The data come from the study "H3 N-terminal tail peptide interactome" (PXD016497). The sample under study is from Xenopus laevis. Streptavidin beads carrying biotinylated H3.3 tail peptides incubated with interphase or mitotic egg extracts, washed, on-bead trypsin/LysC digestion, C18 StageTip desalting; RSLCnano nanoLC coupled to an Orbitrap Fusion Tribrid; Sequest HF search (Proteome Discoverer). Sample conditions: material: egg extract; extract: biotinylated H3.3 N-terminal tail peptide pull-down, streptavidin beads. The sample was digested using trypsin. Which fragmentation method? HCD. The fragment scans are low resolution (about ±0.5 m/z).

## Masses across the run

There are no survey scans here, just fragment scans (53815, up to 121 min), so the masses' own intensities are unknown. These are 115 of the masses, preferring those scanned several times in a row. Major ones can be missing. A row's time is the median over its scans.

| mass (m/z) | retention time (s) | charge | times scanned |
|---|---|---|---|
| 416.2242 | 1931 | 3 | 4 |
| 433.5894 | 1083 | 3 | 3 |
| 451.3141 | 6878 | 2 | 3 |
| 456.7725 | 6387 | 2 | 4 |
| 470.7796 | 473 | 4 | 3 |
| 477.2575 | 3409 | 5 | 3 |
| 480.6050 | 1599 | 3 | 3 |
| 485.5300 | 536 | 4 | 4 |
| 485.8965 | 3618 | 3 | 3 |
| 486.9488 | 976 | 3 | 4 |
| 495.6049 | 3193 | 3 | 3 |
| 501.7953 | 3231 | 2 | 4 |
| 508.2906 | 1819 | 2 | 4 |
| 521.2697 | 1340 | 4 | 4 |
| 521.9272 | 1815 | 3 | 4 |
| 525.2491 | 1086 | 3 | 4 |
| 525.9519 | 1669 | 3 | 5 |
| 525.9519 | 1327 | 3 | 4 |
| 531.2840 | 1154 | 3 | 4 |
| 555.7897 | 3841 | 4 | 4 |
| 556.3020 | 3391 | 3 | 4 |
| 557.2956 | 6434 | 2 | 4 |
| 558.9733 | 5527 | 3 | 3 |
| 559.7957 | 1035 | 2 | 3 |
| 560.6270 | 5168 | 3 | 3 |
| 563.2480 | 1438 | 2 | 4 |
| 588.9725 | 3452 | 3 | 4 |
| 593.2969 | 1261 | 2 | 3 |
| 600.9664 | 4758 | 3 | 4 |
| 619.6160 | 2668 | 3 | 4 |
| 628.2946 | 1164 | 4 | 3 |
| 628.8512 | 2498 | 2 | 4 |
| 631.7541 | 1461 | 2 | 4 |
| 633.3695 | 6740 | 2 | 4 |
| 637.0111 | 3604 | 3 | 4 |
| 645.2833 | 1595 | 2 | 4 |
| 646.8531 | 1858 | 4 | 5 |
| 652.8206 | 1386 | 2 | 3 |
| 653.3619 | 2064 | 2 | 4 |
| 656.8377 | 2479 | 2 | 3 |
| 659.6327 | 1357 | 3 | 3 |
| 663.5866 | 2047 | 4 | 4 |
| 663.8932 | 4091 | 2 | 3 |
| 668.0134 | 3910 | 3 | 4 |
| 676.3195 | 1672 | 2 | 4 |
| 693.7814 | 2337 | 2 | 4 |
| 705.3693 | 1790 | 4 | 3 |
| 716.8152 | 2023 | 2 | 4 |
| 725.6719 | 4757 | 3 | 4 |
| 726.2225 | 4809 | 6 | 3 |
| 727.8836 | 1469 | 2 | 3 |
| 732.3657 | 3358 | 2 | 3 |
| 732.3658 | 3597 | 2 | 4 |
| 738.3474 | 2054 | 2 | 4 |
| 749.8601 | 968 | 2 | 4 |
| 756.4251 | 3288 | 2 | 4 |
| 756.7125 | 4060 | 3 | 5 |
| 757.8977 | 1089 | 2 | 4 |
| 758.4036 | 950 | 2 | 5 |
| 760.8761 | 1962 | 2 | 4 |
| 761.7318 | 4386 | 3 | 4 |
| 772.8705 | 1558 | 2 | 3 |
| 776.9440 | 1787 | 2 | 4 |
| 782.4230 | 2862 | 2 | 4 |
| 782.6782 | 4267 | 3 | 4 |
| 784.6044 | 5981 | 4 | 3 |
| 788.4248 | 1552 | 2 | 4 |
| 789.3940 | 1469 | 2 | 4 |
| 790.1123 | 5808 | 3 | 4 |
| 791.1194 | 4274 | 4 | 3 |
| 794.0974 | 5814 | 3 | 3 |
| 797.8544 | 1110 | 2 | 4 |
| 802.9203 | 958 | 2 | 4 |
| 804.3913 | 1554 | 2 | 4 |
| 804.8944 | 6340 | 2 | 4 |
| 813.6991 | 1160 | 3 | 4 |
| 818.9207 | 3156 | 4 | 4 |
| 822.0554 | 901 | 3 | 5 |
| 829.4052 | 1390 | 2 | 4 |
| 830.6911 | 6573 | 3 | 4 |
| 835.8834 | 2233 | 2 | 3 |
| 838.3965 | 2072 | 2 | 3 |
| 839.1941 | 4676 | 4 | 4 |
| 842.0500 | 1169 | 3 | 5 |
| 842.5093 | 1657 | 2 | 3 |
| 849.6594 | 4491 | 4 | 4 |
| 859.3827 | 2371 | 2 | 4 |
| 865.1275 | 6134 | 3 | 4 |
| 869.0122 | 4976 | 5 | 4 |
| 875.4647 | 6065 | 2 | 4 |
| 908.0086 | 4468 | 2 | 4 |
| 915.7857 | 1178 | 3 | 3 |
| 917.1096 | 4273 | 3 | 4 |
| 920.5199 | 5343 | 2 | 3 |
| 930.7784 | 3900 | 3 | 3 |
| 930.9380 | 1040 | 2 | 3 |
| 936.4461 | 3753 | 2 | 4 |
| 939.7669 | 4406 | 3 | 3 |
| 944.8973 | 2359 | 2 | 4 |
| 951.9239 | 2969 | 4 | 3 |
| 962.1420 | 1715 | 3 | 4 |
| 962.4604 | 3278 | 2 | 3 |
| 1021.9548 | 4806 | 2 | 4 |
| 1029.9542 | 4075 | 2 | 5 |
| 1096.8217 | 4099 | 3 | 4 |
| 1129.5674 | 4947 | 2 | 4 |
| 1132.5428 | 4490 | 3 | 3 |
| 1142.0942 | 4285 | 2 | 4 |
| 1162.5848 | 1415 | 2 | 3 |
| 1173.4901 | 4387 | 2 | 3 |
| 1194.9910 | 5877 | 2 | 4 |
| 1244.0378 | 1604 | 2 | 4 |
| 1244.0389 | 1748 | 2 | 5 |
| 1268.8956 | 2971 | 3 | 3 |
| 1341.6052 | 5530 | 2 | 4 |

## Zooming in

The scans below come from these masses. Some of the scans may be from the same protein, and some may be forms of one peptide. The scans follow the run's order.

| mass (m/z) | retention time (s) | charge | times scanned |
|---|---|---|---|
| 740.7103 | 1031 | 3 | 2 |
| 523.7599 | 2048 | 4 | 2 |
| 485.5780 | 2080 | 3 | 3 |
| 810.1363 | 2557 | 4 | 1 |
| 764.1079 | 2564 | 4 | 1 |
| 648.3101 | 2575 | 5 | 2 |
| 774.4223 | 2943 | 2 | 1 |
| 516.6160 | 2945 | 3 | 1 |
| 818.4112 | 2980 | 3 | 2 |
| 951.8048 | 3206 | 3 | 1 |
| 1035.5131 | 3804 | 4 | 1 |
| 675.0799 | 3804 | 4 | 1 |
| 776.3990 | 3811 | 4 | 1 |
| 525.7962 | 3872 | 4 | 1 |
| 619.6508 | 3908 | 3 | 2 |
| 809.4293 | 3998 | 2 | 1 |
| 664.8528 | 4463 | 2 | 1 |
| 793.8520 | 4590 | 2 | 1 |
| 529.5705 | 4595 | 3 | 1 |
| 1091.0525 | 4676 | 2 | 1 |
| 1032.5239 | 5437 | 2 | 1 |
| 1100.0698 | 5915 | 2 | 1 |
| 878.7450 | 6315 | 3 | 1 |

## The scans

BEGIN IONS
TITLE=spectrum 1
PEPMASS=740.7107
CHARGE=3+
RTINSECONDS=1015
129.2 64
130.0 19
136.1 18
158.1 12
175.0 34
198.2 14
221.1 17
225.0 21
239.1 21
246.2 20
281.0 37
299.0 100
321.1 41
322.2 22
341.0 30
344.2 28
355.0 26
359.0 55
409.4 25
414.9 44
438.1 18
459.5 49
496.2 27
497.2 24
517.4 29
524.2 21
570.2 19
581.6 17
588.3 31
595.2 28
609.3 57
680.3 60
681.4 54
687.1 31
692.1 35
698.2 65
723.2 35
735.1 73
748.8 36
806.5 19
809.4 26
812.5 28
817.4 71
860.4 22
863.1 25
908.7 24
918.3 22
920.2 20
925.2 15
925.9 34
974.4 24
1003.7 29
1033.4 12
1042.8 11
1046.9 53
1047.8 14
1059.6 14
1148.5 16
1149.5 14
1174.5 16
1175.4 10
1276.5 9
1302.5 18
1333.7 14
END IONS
Best candidate: KSGVTDHYALDDTHALHLAR, probability 0.99
Source protein: Methylcrotonoyl-CoA carboxylase beta chain, mitochondrial (XELAEV_18010867mg, A0A974DX84)
Fragment matches:
m/z 136.1: imm. Y
m/z 158.1: y_1-NH3
m/z 175.0: y_1
m/z 246.2: y_2
m/z 344.2: a_4
m/z 359.0: y_3
m/z 409.4: y_7(2+)
m/z 496.2: y_4
m/z 517.4: y_9(2+)
m/z 570.2: b_6-H2O
m/z 588.3: b_6
m/z 609.3: y_5
m/z 680.3: y_6
m/z 698.2: y_19(3+)
m/z 748.8: y_13(2+)
m/z 806.5: b_15(2+)
m/z 817.4: y_7
m/z 863.1: b_16(2+)
m/z 918.3: y_8
m/z 925.2: y_16(2+)
m/z 974.4: y_17(2+)
m/z 1033.4: y_9
m/z 1046.9: y_19(2+)
m/z 1148.5: y_10
m/z 1149.5: y_10+i
m/z 1302.5: b_12

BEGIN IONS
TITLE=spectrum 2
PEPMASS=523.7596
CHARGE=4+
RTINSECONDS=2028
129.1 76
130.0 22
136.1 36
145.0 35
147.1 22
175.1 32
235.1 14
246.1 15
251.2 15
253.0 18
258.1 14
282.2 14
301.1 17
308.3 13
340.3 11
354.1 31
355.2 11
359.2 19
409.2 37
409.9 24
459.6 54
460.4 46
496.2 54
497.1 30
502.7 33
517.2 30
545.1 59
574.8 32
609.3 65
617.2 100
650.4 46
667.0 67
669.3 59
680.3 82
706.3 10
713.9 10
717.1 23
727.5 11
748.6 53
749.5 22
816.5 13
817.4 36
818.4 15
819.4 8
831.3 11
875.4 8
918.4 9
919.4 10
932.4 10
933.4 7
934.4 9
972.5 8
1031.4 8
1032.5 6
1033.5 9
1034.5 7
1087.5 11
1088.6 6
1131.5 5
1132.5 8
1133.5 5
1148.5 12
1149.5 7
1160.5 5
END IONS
Compared with scan 1, the neutral mass is about 128.10 Da lighter. Recurring here: that scan's y_6, y_7, y_7(2+), y_8, y_9, y_9(2+), y_10 and y_13(2+).
Best candidate: SGVTDHYALDDTHALHLAR, probability 0.99
Source protein: Methylcrotonoyl-CoA carboxylase beta chain, mitochondrial (XELAEV_18010867mg, A0A974DX84)
Fragment matches:
m/z 136.1: imm. Y
m/z 145.0: b_2
m/z 175.1: y_1
m/z 246.1: y_2
m/z 359.2: y_3
m/z 409.2: y_7(2+)
m/z 496.2: y_4
m/z 517.2: y_9(2+)
m/z 545.1: y_14(3+)
m/z 574.8: y_10(2+)
m/z 609.3: y_5
m/z 617.2: y_16(3+)
m/z 667.0: y_12(2+)
m/z 669.3: y_18(3+)
m/z 680.3: y_6
m/z 748.6: y_13(2+)
m/z 817.4: y_7
m/z 818.4: y_7+i
m/z 831.3: b_8
m/z 918.4: y_8
m/z 1031.4: a_10
m/z 1033.5: y_9
m/z 1034.5: y_9+i
m/z 1131.5: y_10-NH3
m/z 1148.5: y_10
m/z 1149.5: y_10+i

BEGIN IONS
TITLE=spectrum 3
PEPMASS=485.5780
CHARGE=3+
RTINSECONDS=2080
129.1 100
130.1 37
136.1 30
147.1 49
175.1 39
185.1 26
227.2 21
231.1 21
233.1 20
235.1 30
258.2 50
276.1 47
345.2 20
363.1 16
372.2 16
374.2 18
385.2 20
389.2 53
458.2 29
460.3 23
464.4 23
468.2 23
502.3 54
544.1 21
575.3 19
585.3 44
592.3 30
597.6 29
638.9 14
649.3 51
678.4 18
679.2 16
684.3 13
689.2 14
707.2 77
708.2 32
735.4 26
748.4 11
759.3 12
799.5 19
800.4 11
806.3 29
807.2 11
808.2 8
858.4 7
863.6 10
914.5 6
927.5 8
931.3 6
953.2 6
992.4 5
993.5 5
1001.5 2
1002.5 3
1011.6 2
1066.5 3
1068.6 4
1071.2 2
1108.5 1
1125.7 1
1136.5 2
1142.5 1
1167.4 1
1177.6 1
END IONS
Best candidate: KSFNDDVM(+15.99)LIEK, probability 0.99
Source protein: Methylcrotonoyl-CoA carboxylase subunit alpha, mitochondrial (mccc1.S, Q6GMB7)
Fragment matches:
m/z 129.1: y_1-H2O
m/z 147.1: y_1
m/z 276.1: y_2
m/z 345.2: b_6-H2O(2+) or b_3-H2O
m/z 363.1: b_3
m/z 372.2: y_3-NH3
m/z 389.2: y_3
m/z 460.3: b_4-NH3
m/z 468.2: b_8-H2O(2+)
m/z 502.3: y_4
m/z 592.3: b_5
m/z 649.3: y_5
m/z 707.2: b_6
m/z 708.2: b_6+i
m/z 748.4: y_6
m/z 806.3: b_7
m/z 807.2: b_7+i
m/z 953.2: b_8
m/z 1066.5: b_9

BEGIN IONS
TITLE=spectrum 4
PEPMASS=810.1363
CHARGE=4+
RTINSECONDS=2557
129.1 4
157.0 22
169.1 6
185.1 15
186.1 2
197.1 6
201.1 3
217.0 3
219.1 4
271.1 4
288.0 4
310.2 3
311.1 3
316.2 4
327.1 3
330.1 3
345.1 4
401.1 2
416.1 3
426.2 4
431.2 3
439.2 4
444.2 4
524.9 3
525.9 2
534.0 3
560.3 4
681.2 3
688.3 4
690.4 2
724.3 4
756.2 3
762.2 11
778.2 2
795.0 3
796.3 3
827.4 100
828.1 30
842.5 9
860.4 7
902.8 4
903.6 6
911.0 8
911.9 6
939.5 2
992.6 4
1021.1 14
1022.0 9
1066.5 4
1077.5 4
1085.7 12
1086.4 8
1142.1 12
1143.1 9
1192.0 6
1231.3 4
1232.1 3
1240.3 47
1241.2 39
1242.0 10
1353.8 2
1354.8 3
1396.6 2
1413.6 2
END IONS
Best candidate: AIMSEAGVPVIEGYHGDDQSDQHLKEQAGR, probability 0.99
Source protein: Methylcrotonoyl-CoA carboxylase subunit alpha, mitochondrial (mccc1.S, Q6GMB7)
Fragment matches:
m/z 157.0: a_2 or y_1-H2O
m/z 185.1: b_2
m/z 316.2: b_3
m/z 431.2: y_4
m/z 534.0: y_9(2+)
m/z 560.3: y_5
m/z 688.3: y_6
m/z 827.4: y_22(3+)
m/z 842.5: y_15(2+)
m/z 911.0: y_16(2+)
m/z 992.6: y_17(2+)
m/z 1021.1: y_18(2+)
m/z 1066.5: y_9
m/z 1085.7: y_19(2+)
m/z 1086.4: b_21(2+)
m/z 1240.3: y_22(2+)
m/z 1353.8: y_25(2+)
m/z 1396.6: y_12

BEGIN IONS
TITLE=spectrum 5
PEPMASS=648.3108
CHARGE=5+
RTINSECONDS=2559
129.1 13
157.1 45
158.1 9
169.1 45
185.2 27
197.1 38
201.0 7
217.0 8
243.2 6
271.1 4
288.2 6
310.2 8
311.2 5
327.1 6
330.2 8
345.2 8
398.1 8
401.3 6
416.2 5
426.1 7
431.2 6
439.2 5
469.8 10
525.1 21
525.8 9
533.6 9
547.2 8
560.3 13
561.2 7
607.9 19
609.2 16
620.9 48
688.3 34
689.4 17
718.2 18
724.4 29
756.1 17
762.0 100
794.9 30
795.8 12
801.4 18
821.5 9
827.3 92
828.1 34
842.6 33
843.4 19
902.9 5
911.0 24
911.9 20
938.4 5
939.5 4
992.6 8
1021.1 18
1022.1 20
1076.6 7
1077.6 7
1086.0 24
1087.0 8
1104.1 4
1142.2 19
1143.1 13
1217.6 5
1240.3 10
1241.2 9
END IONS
Same neutral mass as scan 4, at another charge and at about the same time. Recurring here: scan 4's y_5, y_6, y_15(2+), y_16(2+), y_17(2+), y_18(2+), y_22(2+) and y_22(3+).
Best candidate: AIMSEAGVPVIEGYHGDDQSDQHLKEQAGR, probability 0.99
Source protein: Methylcrotonoyl-CoA carboxylase subunit alpha, mitochondrial (mccc1.S, Q6GMB7)
Fragment matches:
m/z 157.1: a_2 or y_1-H2O
m/z 185.2: b_2
m/z 288.2: a_3
m/z 401.3: y_7(2+)
m/z 431.2: y_4
m/z 469.8: y_8(2+)
m/z 560.3: y_5
m/z 561.2: y_5+i
m/z 607.9: y_16(3+)
m/z 688.3: y_6
m/z 689.4: y_6+i
m/z 762.0: y_20(3+)
m/z 794.9: y_21(3+)
m/z 801.4: y_7
m/z 827.3: y_22(3+)
m/z 842.6: y_15(2+)
m/z 911.0: y_16(2+)
m/z 938.4: y_8
m/z 992.6: y_17(2+)
m/z 1021.1: y_18(2+)
m/z 1022.1: b_29(3+)
m/z 1076.6: y_19-H2O(2+)
m/z 1142.2: y_20(2+)
m/z 1240.3: y_22(2+)

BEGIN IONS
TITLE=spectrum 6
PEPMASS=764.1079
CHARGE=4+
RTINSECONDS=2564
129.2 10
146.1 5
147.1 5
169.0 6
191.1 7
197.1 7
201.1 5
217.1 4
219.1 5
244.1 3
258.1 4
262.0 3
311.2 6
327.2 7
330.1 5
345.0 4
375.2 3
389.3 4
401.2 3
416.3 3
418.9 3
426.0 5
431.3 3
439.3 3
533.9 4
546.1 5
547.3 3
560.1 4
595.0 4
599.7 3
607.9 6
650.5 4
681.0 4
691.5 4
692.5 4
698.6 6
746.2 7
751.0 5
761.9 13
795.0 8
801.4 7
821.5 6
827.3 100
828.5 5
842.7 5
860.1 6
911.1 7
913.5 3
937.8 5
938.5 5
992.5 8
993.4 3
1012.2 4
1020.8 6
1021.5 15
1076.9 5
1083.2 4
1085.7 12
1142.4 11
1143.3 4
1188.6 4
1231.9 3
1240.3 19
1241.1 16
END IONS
Compared with scan 4, the neutral mass is about 184.11 Da lighter. Shared peaks include that scan's y_4, y_5, y_16(2+), y_17(2+), y_19(2+), y_22(2+) and y_22(3+).
Best candidate: MSEAGVPVIEGYHGDDQSDQHLKEQAGR, probability 0.99
Source protein: Methylcrotonoyl-CoA carboxylase subunit alpha, mitochondrial (mccc1.S, Q6GMB7)
Fragment matches:
m/z 191.1: a_2
m/z 219.1: b_2
m/z 330.1: b_3-H2O
m/z 431.3: y_4
m/z 560.1: y_5
m/z 761.9: y_20(3+)
m/z 801.4: y_7
m/z 827.3: y_22(3+)
m/z 911.1: y_16(2+)
m/z 992.5: y_17(2+)
m/z 1085.7: y_19(2+)
m/z 1142.4: y_20(2+)
m/z 1240.3: y_22(2+)

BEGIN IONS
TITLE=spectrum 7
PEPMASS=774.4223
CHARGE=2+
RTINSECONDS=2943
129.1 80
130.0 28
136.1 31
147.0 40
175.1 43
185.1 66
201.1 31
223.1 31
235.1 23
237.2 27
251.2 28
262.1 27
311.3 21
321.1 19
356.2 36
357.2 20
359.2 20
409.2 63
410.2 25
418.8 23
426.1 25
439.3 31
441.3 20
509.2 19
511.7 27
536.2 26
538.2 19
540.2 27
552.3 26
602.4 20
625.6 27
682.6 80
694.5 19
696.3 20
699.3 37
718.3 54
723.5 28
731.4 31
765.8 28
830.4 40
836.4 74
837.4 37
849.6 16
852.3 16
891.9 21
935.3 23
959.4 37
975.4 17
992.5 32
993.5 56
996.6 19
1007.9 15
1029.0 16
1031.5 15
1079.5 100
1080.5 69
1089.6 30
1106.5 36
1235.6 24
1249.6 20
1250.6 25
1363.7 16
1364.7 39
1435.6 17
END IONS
Best candidate: IANGLSGVHFIYTR, probability 0.99
Source protein: a variant or close relative of Heterogeneous nuclear ribonucleoprotein H1 L homeolog (hnrnph1.L, Q6DD57)
Fragment matches:
m/z 136.1: imm. Y
m/z 175.1: y_1
m/z 185.1: b_2
m/z 356.2: b_4
m/z 439.3: y_3
m/z 441.3: a_5
m/z 538.2: b_6-H2O
m/z 540.2: y_9(2+)
m/z 552.3: y_4
m/z 625.6: y_11(2+)
m/z 682.6: y_12(2+)
m/z 694.5: b_8-H2O
m/z 699.3: y_5
m/z 718.3: y_13(2+)
m/z 836.4: y_6
m/z 837.4: y_6+i
m/z 849.6: b_9
m/z 992.5: y_8
m/z 996.6: b_10
m/z 1079.5: y_9
m/z 1080.5: y_9+i
m/z 1249.6: y_11
m/z 1363.7: y_12

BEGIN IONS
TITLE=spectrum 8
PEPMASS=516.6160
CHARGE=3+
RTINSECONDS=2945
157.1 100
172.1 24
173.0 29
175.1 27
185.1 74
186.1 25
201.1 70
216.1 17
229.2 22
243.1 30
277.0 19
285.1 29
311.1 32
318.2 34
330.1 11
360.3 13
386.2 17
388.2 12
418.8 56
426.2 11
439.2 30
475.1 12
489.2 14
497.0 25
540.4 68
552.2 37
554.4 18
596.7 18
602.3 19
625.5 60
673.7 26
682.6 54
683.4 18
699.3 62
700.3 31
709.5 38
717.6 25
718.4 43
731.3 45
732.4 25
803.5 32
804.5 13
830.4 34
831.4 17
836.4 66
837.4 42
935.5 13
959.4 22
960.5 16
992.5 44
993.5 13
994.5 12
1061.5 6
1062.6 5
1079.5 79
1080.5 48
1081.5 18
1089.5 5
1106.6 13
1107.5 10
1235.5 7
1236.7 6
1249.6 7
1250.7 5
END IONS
Same neutral mass as scan 7, at another charge and at about the same time. Recurring here: that scan's y_5, y_6, y_8, y_9, y_9(2+), y_11, y_11(2+) and y_12(2+).
Best candidate: IANGLSGVHFIYTR, probability 0.99
Source protein: a variant or close relative of Heterogeneous nuclear ribonucleoprotein H1 L homeolog (hnrnph1.L, Q6DD57)
Fragment matches:
m/z 157.1: a_2 or y_1-H2O
m/z 175.1: y_1
m/z 185.1: b_2
m/z 418.8: y_6(2+)
m/z 439.2: y_3
m/z 497.0: y_8(2+)
m/z 540.4: y_9(2+)
m/z 552.2: y_4
m/z 596.7: y_10(2+)
m/z 625.5: y_11(2+)
m/z 682.6: y_12(2+)
m/z 699.3: y_5
m/z 700.3: y_5+i
m/z 717.6: y_13(2+)
m/z 836.4: y_6
m/z 837.4: y_6+i
m/z 935.5: y_7
m/z 992.5: y_8
m/z 993.5: y_8+i
m/z 1061.5: y_9-H2O
m/z 1062.6: y_9-H2O+i
m/z 1079.5: y_9
m/z 1080.5: y_9+i
m/z 1249.6: y_11
m/z 1250.7: y_11+i

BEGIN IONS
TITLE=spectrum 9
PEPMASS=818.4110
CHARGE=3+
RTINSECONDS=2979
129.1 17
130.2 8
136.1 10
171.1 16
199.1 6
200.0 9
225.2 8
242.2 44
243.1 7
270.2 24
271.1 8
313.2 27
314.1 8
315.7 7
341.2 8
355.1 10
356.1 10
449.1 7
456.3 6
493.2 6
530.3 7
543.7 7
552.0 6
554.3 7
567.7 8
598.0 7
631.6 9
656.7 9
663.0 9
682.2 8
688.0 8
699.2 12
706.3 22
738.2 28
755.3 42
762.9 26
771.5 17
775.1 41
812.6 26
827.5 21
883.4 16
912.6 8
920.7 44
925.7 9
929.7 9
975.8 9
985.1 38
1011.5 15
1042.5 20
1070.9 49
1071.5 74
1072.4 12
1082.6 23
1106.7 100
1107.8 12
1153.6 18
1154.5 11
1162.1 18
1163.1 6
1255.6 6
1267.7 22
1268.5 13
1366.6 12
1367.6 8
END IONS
Best candidate: (+42.01)-AQAGDEWELSKENVQPLRQGR, probability 0.90
Source protein: Bub1b protein (Bub1b, Q6GPT5)
Fragment matches:
m/z 225.2: b_2-NH3
m/z 242.2: b_2
m/z 313.2: b_3
m/z 552.0: y_14(3+)
m/z 663.0: y_11(2+)
m/z 706.3: y_12(2+)
m/z 738.2: y_19(3+)
m/z 762.9: y_13(2+)
m/z 812.6: prec-H2O(3+)
m/z 827.5: y_14(2+)
m/z 920.7: y_15(2+)
m/z 985.1: y_16(2+)
m/z 1042.5: b_9
m/z 1071.5: y_18(2+)
m/z 1106.7: y_19(2+)

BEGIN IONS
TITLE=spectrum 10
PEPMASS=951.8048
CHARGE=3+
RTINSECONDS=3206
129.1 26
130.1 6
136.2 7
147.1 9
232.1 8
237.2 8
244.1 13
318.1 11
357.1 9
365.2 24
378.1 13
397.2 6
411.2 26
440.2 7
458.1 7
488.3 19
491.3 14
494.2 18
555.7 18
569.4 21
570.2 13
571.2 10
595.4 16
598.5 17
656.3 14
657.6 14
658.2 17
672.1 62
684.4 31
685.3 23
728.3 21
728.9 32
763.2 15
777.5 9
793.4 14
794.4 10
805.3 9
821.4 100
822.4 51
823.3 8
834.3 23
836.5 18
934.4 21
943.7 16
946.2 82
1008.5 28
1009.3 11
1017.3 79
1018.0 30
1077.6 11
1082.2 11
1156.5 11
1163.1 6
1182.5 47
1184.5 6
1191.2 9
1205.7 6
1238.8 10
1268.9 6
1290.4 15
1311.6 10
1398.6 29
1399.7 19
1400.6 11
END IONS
Best candidate: RSGAQAIHPGYGFLSENTEFAELCKK, probability 0.99
Source protein: Methylcrotonoyl-CoA carboxylase subunit alpha, mitochondrial (mccc1.S, Q6GMB7)
Fragment matches:
m/z 129.1: a_1 or y_1-H2O
m/z 136.2: imm. Y
m/z 147.1: y_1
m/z 244.1: b_2
m/z 378.1: y_3
m/z 411.2: b_8(2+)
m/z 488.3: b_10(2+)
m/z 491.3: y_4
m/z 598.5: b_12(2+)
m/z 656.3: y_11(2+) or a_7
m/z 672.1: b_13(2+)
m/z 684.4: b_7
m/z 728.3: b_14(2+)
m/z 793.4: a_8
m/z 821.4: b_8
m/z 822.4: b_8+i
m/z 836.5: b_16(2+)
m/z 946.2: prec-H2O(3+)
m/z 1017.3: y_18(2+)
m/z 1082.2: b_20(2+)
m/z 1182.5: y_10
m/z 1238.8: b_23(2+)
m/z 1290.4: b_24(2+)
m/z 1311.6: y_11
m/z 1398.6: y_12
m/z 1399.7: y_12+i

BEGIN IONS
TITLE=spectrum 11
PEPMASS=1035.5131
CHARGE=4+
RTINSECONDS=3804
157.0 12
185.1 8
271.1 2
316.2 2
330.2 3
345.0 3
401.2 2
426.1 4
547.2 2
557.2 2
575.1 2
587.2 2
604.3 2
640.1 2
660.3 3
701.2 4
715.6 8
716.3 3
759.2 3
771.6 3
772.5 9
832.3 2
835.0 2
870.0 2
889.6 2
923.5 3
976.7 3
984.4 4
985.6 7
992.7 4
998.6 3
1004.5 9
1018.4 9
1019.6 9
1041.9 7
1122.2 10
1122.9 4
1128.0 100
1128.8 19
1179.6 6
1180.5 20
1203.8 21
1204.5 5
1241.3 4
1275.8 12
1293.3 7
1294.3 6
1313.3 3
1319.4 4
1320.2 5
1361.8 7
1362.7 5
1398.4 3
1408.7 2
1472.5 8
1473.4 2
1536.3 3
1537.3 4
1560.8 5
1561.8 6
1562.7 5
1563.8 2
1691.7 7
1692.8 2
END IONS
Against scan 5, the neutral mass is about 901.51 Da heavier. Recurring here: that scan's b_2. Shifted by that mass, divided by the ion's charge: scan 5's y_15(2+) to 1293.3 (y_23(2+) here), y_16(2+) to 1361.8 (y_24(2+) here), y_22(3+) to 1128.0 (y_30(3+) here).
Best candidate: AIMSEAGVPVIEGYHGDDQSDQHLKEQAGRIGYPVMIK, probability 0.90
Source protein: Methylcrotonoyl-CoA carboxylase subunit alpha, mitochondrial (mccc1.S, Q6GMB7)
Fragment matches:
m/z 157.0: a_2
m/z 185.1: b_2
m/z 316.2: b_3
m/z 660.3: b_7
m/z 759.2: b_8
m/z 985.6: b_19(2+)
m/z 1128.0: y_30(3+)
m/z 1204.5: y_11
m/z 1275.8: b_24(2+)
m/z 1293.3: y_23(2+)
m/z 1361.8: y_24(2+)
m/z 1536.3: y_27(2+)

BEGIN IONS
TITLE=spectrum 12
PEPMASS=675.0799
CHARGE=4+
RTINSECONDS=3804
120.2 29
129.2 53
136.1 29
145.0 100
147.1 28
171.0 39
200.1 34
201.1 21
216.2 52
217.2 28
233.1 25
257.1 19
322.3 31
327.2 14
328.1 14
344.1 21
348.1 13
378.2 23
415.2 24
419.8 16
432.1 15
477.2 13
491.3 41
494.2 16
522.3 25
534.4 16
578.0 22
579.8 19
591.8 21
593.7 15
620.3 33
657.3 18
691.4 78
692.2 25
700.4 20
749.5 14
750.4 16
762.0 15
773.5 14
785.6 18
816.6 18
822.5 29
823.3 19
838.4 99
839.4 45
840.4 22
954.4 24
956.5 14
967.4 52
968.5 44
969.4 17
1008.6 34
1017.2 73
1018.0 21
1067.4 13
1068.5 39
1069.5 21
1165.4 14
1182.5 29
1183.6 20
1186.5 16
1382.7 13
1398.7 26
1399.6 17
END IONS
Against scan 10, the neutral mass is about 156.10 Da lighter. The peaks in common include that scan's y_1, y_3, y_4, y_10, y_12 and y_18(2+). Shifted by that mass, divided by the ion's charge: scan 10's b_13(2+) to 593.7 (b_12(2+) here).
Best candidate: SGAQAIHPGYGFLSENTEFAELCKK, probability 0.99
Source protein: Methylcrotonoyl-CoA carboxylase subunit alpha, mitochondrial (mccc1.S, Q6GMB7)
Fragment matches:
m/z 120.2: imm. F
m/z 129.2: y_1-H2O
m/z 136.1: imm. Y
m/z 145.0: b_2
m/z 147.1: y_1
m/z 216.2: b_3
m/z 257.1: y_2-H2O
m/z 344.1: b_4
m/z 378.2: y_3
m/z 415.2: b_5
m/z 419.8: y_7(2+)
m/z 491.3: y_4
m/z 591.8: y_10(2+)
m/z 593.7: b_12(2+)
m/z 620.3: y_5
m/z 691.4: y_6
m/z 692.2: y_6+i
m/z 749.5: b_15-H2O(2+)
m/z 762.0: y_20(3+)
m/z 785.6: y_21(3+)
m/z 838.4: y_7
m/z 839.4: y_7+i
m/z 954.4: a_10
m/z 967.4: y_8
m/z 1017.2: y_18(2+)
m/z 1068.5: y_9
m/z 1069.5: y_9+i
m/z 1182.5: y_10
m/z 1183.6: y_10+i
m/z 1186.5: b_12
m/z 1398.7: y_12
m/z 1399.6: y_12+i

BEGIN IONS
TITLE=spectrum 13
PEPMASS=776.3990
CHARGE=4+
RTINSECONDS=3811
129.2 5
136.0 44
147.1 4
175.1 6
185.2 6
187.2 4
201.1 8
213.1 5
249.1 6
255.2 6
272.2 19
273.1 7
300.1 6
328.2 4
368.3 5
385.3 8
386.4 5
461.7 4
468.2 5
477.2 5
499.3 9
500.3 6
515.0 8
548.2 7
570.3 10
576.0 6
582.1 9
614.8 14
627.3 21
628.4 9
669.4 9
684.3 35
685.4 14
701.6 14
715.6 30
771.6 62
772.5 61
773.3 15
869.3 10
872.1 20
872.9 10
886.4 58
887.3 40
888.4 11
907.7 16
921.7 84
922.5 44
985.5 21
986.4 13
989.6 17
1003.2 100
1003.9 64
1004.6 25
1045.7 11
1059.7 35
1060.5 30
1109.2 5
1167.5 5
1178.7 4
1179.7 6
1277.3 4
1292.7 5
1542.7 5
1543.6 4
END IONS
Best candidate: HLRAQEIAMQNHLPCVYLVDSGGANLPR, probability 0.99
Source protein: Methylcrotonoyl-CoA carboxylase beta chain, mitochondrial (XELAEV_18010867mg, A0A974DX84)
Fragment matches:
m/z 136.0: imm. Y
m/z 175.1: y_1
m/z 255.2: y_2-NH3
m/z 272.2: y_2
m/z 385.3: y_3
m/z 499.3: y_4
m/z 570.3: y_5
m/z 614.8: b_16(3+)
m/z 627.3: y_6
m/z 628.4: y_6+i
m/z 669.4: b_17(3+)
m/z 684.3: y_7
m/z 685.4: y_7+i
m/z 715.6: b_12(2+)
m/z 869.3: y_9-NH3
m/z 872.1: b_15(2+)
m/z 886.4: y_9
m/z 887.3: y_9+i
m/z 921.7: b_16(2+)
m/z 985.5: y_10
m/z 986.4: y_10+i
m/z 989.6: y_27(3+)
m/z 1003.2: b_17(2+)
m/z 1059.7: b_18(2+)
m/z 1109.2: b_19(2+)
m/z 1178.7: b_10
m/z 1292.7: b_11
m/z 1542.7: b_13
m/z 1543.6: b_13+i

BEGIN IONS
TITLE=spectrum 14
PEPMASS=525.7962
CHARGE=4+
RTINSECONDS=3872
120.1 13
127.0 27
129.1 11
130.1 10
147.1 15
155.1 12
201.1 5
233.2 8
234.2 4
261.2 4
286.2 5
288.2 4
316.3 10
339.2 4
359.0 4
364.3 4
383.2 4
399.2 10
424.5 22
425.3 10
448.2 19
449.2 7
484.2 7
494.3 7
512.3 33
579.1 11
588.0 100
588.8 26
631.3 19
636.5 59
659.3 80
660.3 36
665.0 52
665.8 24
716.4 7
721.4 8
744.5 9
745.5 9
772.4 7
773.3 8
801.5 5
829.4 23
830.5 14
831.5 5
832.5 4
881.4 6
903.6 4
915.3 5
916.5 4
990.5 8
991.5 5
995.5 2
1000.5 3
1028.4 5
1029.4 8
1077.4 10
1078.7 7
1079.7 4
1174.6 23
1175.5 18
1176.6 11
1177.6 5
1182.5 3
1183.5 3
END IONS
Best candidate: ERIIFIGPPSSAIRDMGIK, probability 0.99
Source protein: Methylcrotonoyl-CoA carboxylase subunit alpha, mitochondrial (mccc1.S, Q6GMB7)
Fragment matches:
m/z 120.1: imm. F
m/z 129.1: y_1-H2O
m/z 147.1: y_1
m/z 286.2: b_2
m/z 399.2: b_3
m/z 424.5: y_12(3+)
m/z 448.2: y_4
m/z 449.2: y_4+i
m/z 494.3: b_4-H2O
m/z 512.3: b_4 or b_9(2+)
m/z 588.0: y_11(2+)
m/z 631.3: a_5
m/z 636.5: y_12(2+)
m/z 659.3: b_5
m/z 660.3: b_5+i
m/z 665.0: y_13(2+)
m/z 721.4: y_14(2+)
m/z 744.5: a_6
m/z 772.4: b_6
m/z 829.4: b_7
m/z 830.5: b_7+i
m/z 903.6: y_8
m/z 990.5: y_9
m/z 991.5: y_9+i
m/z 1077.4: y_10
m/z 1174.6: y_11
m/z 1175.5: y_11+i

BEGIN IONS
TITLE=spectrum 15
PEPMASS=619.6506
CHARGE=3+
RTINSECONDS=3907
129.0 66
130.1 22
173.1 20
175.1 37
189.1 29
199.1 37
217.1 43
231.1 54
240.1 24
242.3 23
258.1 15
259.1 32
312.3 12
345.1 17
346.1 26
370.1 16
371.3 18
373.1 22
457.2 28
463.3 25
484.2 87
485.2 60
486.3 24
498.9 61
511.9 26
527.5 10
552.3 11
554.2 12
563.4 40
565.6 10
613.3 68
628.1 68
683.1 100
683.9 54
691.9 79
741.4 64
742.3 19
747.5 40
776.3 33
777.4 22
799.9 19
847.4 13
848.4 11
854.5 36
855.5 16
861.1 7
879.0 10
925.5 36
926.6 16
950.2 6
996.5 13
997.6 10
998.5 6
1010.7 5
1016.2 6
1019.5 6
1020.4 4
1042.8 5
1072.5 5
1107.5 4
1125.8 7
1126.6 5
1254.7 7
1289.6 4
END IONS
Best candidate: (-17.03)-QFSEQEEAALKEPIVR, probability 0.99
Source protein: Methylcrotonoyl-CoA carboxylase beta chain, mitochondrial (XELAEV_18010867mg, A0A974DX84)
Fragment matches:
m/z 175.1: y_1
m/z 231.1: a_2
m/z 259.1: b_2
m/z 346.1: b_3
m/z 371.3: y_6(2+)
m/z 457.2: b_4-H2O
m/z 463.3: y_8(2+)
m/z 484.2: y_4
m/z 498.9: y_9(2+)
m/z 563.4: y_10(2+)
m/z 613.3: y_5
m/z 628.1: y_11(2+)
m/z 691.9: y_12(2+)
m/z 741.4: y_6
m/z 742.3: y_6+i
m/z 799.9: y_14(2+)
m/z 854.5: y_7
m/z 855.5: y_7+i
m/z 925.5: y_8
m/z 926.6: y_8+i
m/z 996.5: y_9
m/z 997.6: y_9+i
m/z 1125.8: y_10
m/z 1126.6: y_10+i
m/z 1254.7: y_11

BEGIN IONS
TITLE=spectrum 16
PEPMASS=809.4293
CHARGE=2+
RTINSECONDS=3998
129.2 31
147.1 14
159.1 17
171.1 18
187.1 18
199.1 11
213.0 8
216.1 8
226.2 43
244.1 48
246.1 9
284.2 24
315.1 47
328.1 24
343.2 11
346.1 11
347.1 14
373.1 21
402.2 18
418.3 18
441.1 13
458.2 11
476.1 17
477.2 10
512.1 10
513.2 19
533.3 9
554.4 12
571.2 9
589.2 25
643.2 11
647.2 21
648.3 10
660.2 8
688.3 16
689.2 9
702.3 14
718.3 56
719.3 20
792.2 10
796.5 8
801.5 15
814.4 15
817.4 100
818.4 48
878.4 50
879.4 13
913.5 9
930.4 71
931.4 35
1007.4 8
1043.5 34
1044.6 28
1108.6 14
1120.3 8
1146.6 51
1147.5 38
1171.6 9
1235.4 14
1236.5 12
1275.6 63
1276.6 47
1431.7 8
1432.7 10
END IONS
Best candidate: VSGVECLIVANDATVK, probability 0.99
Source protein: Methylcrotonoyl-CoA carboxylase beta chain, mitochondrial (XELAEV_18010867mg, A0A974DX84)
Fragment matches:
m/z 129.2: y_1-H2O
m/z 147.1: y_1
m/z 159.1: a_2
m/z 187.1: b_2
m/z 216.1: a_3
m/z 226.2: b_3-H2O
m/z 244.1: b_3
m/z 246.1: y_2
m/z 315.1: a_4
m/z 343.2: b_4
m/z 347.1: y_3
m/z 418.3: y_4
m/z 533.3: y_5
m/z 647.2: y_6
m/z 648.3: y_6+i
m/z 660.2: a_7
m/z 688.3: b_7
m/z 689.2: b_7+i
m/z 718.3: y_7
m/z 719.3: y_7+i
m/z 817.4: y_8
m/z 818.4: y_8+i
m/z 913.5: y_9-NH3
m/z 930.4: y_9
m/z 931.4: y_9+i
m/z 1043.5: y_10
m/z 1044.6: y_10+i
m/z 1146.6: y_11
m/z 1147.5: y_11+i
m/z 1275.6: y_12
m/z 1276.6: y_12+i
m/z 1431.7: y_14

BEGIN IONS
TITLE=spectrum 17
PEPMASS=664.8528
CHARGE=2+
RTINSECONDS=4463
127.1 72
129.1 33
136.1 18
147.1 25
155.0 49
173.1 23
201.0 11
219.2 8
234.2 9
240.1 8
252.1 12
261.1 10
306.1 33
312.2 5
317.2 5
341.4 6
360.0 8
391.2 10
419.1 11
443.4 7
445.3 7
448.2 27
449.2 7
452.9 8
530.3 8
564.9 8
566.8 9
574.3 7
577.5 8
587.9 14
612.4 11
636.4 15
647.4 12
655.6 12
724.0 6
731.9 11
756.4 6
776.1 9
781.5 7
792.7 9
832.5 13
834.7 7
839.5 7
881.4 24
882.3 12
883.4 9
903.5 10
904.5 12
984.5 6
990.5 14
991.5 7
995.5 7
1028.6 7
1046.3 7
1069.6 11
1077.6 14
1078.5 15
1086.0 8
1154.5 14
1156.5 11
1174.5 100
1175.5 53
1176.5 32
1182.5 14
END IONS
Relative to scan 14, the neutral mass is about 771.46 Da lighter. The peaks in common include scan 14's y_1, y_4, y_8, y_9, y_10, y_11, y_11(2+) and y_12(2+).
Best candidate: GPPSSAIRDMGIK, probability 0.99
Source protein: Methylcrotonoyl-CoA carboxylase subunit alpha, mitochondrial (mccc1.S, Q6GMB7)
Fragment matches:
m/z 127.1: a_2
m/z 129.1: y_1-H2O
m/z 147.1: y_1
m/z 155.0: b_2
m/z 234.2: b_3-H2O
m/z 252.1: b_3
m/z 317.2: y_3
m/z 448.2: y_4
m/z 449.2: y_4+i
m/z 530.3: y_10-H2O(2+)
m/z 587.9: y_11(2+)
m/z 636.4: y_12(2+)
m/z 655.6: prec-H2O(2+)
m/z 832.5: y_7
m/z 881.4: b_9
m/z 882.3: b_9+i
m/z 903.5: y_8
m/z 984.5: a_10
m/z 990.5: y_9
m/z 991.5: y_9+i
m/z 995.5: b_10-NH3
m/z 1069.6: b_11
m/z 1077.6: y_10
m/z 1156.5: y_11-H2O
m/z 1174.5: y_11
m/z 1175.5: y_11+i
m/z 1182.5: b_12

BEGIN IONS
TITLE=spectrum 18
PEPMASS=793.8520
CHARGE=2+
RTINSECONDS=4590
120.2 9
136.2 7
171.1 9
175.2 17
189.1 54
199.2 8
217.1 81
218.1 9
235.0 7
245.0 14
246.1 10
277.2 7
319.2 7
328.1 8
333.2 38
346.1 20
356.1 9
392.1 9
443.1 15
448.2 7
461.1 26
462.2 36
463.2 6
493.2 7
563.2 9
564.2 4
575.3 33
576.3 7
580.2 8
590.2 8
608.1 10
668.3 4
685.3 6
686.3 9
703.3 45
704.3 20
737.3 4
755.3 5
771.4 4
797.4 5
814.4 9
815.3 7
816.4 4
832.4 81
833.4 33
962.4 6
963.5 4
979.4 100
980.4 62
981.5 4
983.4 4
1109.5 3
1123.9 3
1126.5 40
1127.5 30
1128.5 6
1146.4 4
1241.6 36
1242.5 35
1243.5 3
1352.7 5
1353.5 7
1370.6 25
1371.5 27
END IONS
Best candidate: SEEDFFEQLESAR, probability 0.99
Source protein: Methylcrotonoyl-CoA carboxylase subunit alpha, mitochondrial (mccc1.S, Q6GMB7)
Fragment matches:
m/z 120.2: imm. F
m/z 175.2: y_1
m/z 189.1: a_2
m/z 199.2: b_2-H2O
m/z 217.1: b_2
m/z 246.1: y_2
m/z 328.1: b_3-H2O
m/z 333.2: y_3
m/z 346.1: b_3
m/z 443.1: b_4-H2O
m/z 461.1: b_4
m/z 462.2: y_4
m/z 463.2: y_4+i
m/z 575.3: y_5
m/z 576.3: y_5+i
m/z 580.2: a_5
m/z 590.2: b_5-H2O
m/z 608.1: b_5
m/z 685.3: y_6-H2O
m/z 686.3: y_6-NH3
m/z 703.3: y_6
m/z 704.3: y_6+i
m/z 737.3: b_6-H2O
m/z 755.3: b_6
m/z 814.4: y_7-H2O
m/z 832.4: y_7
m/z 833.4: y_7+i
m/z 962.4: y_8-NH3
m/z 963.5: y_8-NH3+i
m/z 979.4: y_8
m/z 980.4: y_8+i
m/z 1109.5: y_9-NH3
m/z 1126.5: y_9
m/z 1127.5: y_9+i
m/z 1241.6: y_10
m/z 1242.5: y_10+i
m/z 1352.7: y_11-H2O
m/z 1353.5: y_11-NH3
m/z 1370.6: y_11

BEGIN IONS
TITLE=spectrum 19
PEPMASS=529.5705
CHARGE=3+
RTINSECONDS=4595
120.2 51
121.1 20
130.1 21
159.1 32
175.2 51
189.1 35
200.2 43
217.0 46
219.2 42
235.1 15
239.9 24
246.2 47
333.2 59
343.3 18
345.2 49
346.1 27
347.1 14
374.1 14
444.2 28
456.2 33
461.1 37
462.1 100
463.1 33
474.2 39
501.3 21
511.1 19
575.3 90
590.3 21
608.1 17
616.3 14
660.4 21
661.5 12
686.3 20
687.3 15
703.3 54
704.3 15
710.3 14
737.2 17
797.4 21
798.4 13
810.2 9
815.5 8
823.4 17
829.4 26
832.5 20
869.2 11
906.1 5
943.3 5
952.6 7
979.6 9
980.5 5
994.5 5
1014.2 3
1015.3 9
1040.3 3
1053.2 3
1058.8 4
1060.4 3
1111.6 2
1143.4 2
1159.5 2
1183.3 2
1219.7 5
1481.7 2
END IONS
Same neutral mass as scan 18, in a different charge state and at about the same time. Recurring here: scan 18's y_1, y_2, y_3, y_4, y_5, y_6, y_7 and y_8.
Best candidate: SEEDFFEQLESAR, probability 0.99
Source protein: Methylcrotonoyl-CoA carboxylase subunit alpha, mitochondrial (mccc1.S, Q6GMB7)
Fragment matches:
m/z 120.2: imm. F
m/z 175.2: y_1
m/z 189.1: a_2
m/z 217.0: b_2
m/z 246.2: y_2
m/z 333.2: y_3
m/z 343.3: y_6-H2O(2+)
m/z 444.2: y_4-H2O
m/z 461.1: b_4
m/z 462.1: y_4
m/z 463.1: y_4+i
m/z 575.3: y_5
m/z 590.3: b_5-H2O
m/z 608.1: b_5
m/z 703.3: y_6
m/z 704.3: y_6+i
m/z 737.2: b_6-H2O
m/z 832.5: y_7
m/z 979.6: y_8
m/z 980.5: y_8+i
m/z 994.5: b_8-H2O
m/z 1481.7: y_12-H2O

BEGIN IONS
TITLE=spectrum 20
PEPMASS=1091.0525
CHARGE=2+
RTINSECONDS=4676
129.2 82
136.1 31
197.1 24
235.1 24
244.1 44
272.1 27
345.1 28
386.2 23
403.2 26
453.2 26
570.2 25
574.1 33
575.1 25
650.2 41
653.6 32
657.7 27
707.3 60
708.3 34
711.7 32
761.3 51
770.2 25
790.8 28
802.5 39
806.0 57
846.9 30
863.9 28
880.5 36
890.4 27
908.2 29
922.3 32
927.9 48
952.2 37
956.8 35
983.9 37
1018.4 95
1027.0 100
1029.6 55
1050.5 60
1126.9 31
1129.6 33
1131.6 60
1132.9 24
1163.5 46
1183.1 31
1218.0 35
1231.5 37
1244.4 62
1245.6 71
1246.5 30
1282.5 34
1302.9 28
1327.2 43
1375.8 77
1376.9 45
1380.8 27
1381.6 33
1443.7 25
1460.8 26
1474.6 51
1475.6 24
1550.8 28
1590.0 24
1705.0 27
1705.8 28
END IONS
Against scan 3, this peptide measures about 726.38 Da heavier. Shared peaks include scan 3's b_6. Moved by the same mass: scan 3's y_5 to 1375.8 (y_11 here), y_6 to 1474.6 (y_12 here).
Best candidate: KSFNDDVMLIEKFVENPR, probability 0.98
Source protein: Methylcrotonoyl-CoA carboxylase subunit alpha, mitochondrial (mccc1.S, Q6GMB7)
Fragment matches:
m/z 272.1: y_2
m/z 345.1: b_3-H2O
m/z 386.2: y_3
m/z 574.1: b_5-H2O
m/z 707.3: b_6
m/z 708.3: b_6+i
m/z 761.3: y_6
m/z 983.9: y_16(2+)
m/z 1018.4: y_8
m/z 1027.0: y_17(2+)
m/z 1050.5: b_9
m/z 1131.6: y_9
m/z 1163.5: b_10
m/z 1244.4: y_10
m/z 1375.8: y_11
m/z 1376.9: y_11+i
m/z 1474.6: y_12
m/z 1475.6: y_12+i
m/z 1550.8: b_13-NH3
m/z 1590.0: y_13
m/z 1705.0: y_14
m/z 1705.8: y_14+i

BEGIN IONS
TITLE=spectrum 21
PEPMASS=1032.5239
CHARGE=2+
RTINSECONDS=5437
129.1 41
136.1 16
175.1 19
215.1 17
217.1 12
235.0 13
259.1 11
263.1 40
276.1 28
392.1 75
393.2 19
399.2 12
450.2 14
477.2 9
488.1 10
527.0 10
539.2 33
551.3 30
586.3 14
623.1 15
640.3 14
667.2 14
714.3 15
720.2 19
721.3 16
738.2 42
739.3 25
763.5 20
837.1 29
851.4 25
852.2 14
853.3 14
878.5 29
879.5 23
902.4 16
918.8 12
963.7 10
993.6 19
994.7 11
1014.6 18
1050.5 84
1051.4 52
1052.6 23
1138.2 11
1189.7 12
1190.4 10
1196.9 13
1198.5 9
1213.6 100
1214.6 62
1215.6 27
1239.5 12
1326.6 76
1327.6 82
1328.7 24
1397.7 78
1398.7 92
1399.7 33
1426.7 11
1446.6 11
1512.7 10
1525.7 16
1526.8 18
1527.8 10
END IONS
Best candidate: FDEFKALYGDTLITGFAR, probability 0.99
Source protein: Methylcrotonoyl-CoA carboxylase beta chain, mitochondrial (XELAEV_18010867mg, A0A974DX84)
Fragment matches:
m/z 136.1: imm. Y
m/z 175.1: y_1
m/z 235.0: a_2
m/z 263.1: b_2
m/z 392.1: b_3
m/z 393.2: y_3
m/z 450.2: y_4
m/z 539.2: b_4
m/z 551.3: y_5
m/z 667.2: b_5
m/z 720.2: b_6-H2O
m/z 738.2: b_6
m/z 739.3: b_6+i
m/z 763.5: y_14(2+)
m/z 837.1: y_15(2+)
m/z 851.4: b_7
m/z 852.2: b_7+i
m/z 878.5: y_8
m/z 993.6: y_9
m/z 994.7: y_9+i
m/z 1014.6: b_8
m/z 1050.5: y_10
m/z 1051.4: y_10+i
m/z 1213.6: y_11
m/z 1214.6: y_11+i
m/z 1326.6: y_12
m/z 1397.7: y_13
m/z 1525.7: y_14
m/z 1526.8: y_14+i

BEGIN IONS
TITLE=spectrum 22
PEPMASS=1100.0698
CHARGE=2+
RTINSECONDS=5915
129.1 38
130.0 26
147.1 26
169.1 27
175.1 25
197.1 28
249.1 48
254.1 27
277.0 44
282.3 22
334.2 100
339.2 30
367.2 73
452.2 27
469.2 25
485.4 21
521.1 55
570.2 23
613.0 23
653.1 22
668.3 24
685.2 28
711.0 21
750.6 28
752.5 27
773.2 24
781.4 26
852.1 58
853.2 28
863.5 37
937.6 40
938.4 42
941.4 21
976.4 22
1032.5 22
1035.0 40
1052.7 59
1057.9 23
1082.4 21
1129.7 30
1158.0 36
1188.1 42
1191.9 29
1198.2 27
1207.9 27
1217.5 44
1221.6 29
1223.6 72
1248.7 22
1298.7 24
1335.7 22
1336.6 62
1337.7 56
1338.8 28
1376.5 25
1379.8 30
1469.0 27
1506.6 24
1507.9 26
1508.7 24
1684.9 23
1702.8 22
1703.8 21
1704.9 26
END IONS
Best candidate: IYGYPVGIIGNN(+0.98)GVLFSESAK, probability 0.95
Source protein: Methylcrotonoyl-CoA carboxylase beta chain, mitochondrial (XELAEV_18010867mg, A0A974DX84)
Fragment matches:
m/z 129.1: y_1-H2O
m/z 147.1: y_1
m/z 249.1: a_2
m/z 277.0: b_2
m/z 334.2: b_3
m/z 469.2: a_4
m/z 521.1: y_5
m/z 668.3: y_6
m/z 750.6: b_7
m/z 781.4: y_7
m/z 852.1: y_17(2+)
m/z 863.5: b_8
m/z 937.6: y_9
m/z 976.4: b_9
m/z 1052.7: y_10
m/z 1129.7: b_11-H2O
m/z 1223.6: y_12
m/z 1336.6: y_13
m/z 1337.7: y_13+i
m/z 1506.6: y_15
m/z 1684.9: y_17-H2O
m/z 1702.8: y_17
m/z 1703.8: y_17+i

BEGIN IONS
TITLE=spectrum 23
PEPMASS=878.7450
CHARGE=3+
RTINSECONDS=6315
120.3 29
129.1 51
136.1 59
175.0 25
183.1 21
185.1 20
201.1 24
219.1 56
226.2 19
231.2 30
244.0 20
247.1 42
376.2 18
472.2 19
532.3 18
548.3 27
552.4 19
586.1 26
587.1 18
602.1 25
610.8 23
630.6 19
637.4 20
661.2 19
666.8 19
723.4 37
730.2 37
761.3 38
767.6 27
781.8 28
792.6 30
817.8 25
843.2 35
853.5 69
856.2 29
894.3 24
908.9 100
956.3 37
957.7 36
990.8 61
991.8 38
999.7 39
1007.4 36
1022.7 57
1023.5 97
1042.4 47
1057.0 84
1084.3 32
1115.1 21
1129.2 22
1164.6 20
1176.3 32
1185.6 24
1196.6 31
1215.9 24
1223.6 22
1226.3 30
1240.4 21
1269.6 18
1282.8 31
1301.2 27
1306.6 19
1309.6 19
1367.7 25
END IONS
Best candidate: unassigned

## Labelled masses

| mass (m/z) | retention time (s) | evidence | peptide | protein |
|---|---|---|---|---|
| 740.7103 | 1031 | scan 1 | KSGVTDHYALDDTHALHLAR | Methylcrotonoyl-CoA carboxylase beta chain, mitochondrial (A0A974DX84) |
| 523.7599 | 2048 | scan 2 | SGVTDHYALDDTHALHLAR | Methylcrotonoyl-CoA carboxylase beta chain, mitochondrial (A0A974DX84) |
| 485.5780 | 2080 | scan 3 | KSFNDDVM(+15.99)LIEK | mccc1.S |
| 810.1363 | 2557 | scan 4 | AIMSEAGVPVIEGYHGDDQSDQHLKEQAGR | mccc1.S |
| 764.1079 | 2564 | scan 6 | MSEAGVPVIEGYHGDDQSDQHLKEQAGR | mccc1.S |
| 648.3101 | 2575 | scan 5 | AIMSEAGVPVIEGYHGDDQSDQHLKEQAGR | mccc1.S |
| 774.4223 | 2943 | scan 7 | IANGLSGVHFIYTR | a variant or close relative of hnrnph1.L |
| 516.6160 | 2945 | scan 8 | IANGLSGVHFIYTR | a variant or close relative of hnrnph1.L |
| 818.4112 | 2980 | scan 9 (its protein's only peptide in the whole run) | (+42.01)-AQAGDEWELSKENVQPLRQGR | Bub1b (rests on one peptide) |
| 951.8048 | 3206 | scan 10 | RSGAQAIHPGYGFLSENTEFAELCKK | mccc1.S |
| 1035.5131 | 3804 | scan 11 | AIMSEAGVPVIEGYHGDDQSDQHLKEQAGRIGYPVMIK | mccc1.S |
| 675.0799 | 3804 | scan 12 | SGAQAIHPGYGFLSENTEFAELCKK | mccc1.S |
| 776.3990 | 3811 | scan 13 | HLRAQEIAMQNHLPCVYLVDSGGANLPR | Methylcrotonoyl-CoA carboxylase beta chain, mitochondrial (A0A974DX84) |
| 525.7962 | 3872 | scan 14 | ERIIFIGPPSSAIRDMGIK | mccc1.S |
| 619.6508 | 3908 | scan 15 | (-17.03)-QFSEQEEAALKEPIVR | Methylcrotonoyl-CoA carboxylase beta chain, mitochondrial (A0A974DX84) |
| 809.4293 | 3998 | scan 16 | VSGVECLIVANDATVK | Methylcrotonoyl-CoA carboxylase beta chain, mitochondrial (A0A974DX84) |
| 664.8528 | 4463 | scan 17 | GPPSSAIRDMGIK | mccc1.S |
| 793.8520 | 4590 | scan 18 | SEEDFFEQLESAR | mccc1.S |
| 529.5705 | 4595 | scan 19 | SEEDFFEQLESAR | mccc1.S |
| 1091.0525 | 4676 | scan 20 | KSFNDDVMLIEKFVENPR | mccc1.S |
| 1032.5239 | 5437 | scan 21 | FDEFKALYGDTLITGFAR | Methylcrotonoyl-CoA carboxylase beta chain, mitochondrial (A0A974DX84) |
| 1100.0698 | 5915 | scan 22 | IYGYPVGIIGNN(+0.98)GVLFSESAK | Methylcrotonoyl-CoA carboxylase beta chain, mitochondrial (A0A974DX84) |
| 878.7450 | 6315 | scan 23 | unknown | - |

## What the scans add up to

- Scans 1, 2, 13, 15, 16, 21 and 22: 7 peptides of Methylcrotonoyl-CoA carboxylase beta chain, mitochondrial (XELAEV_18010867mg, A0A974DX84). These scans cover residues 125-140, 152-179, 268-287, 343-381 and 495-510 of its 562 residues.
- Scans 3, 4, 5, 6, 10, 11, 12, 14, 17, 18, 19 and 20: 10 peptides of Methylcrotonoyl-CoA carboxylase subunit alpha, mitochondrial (mccc1.S, Q6GMB7). These scans cover residues 113-157, 162-199, 214-226 and 231-248 of its 716 residues.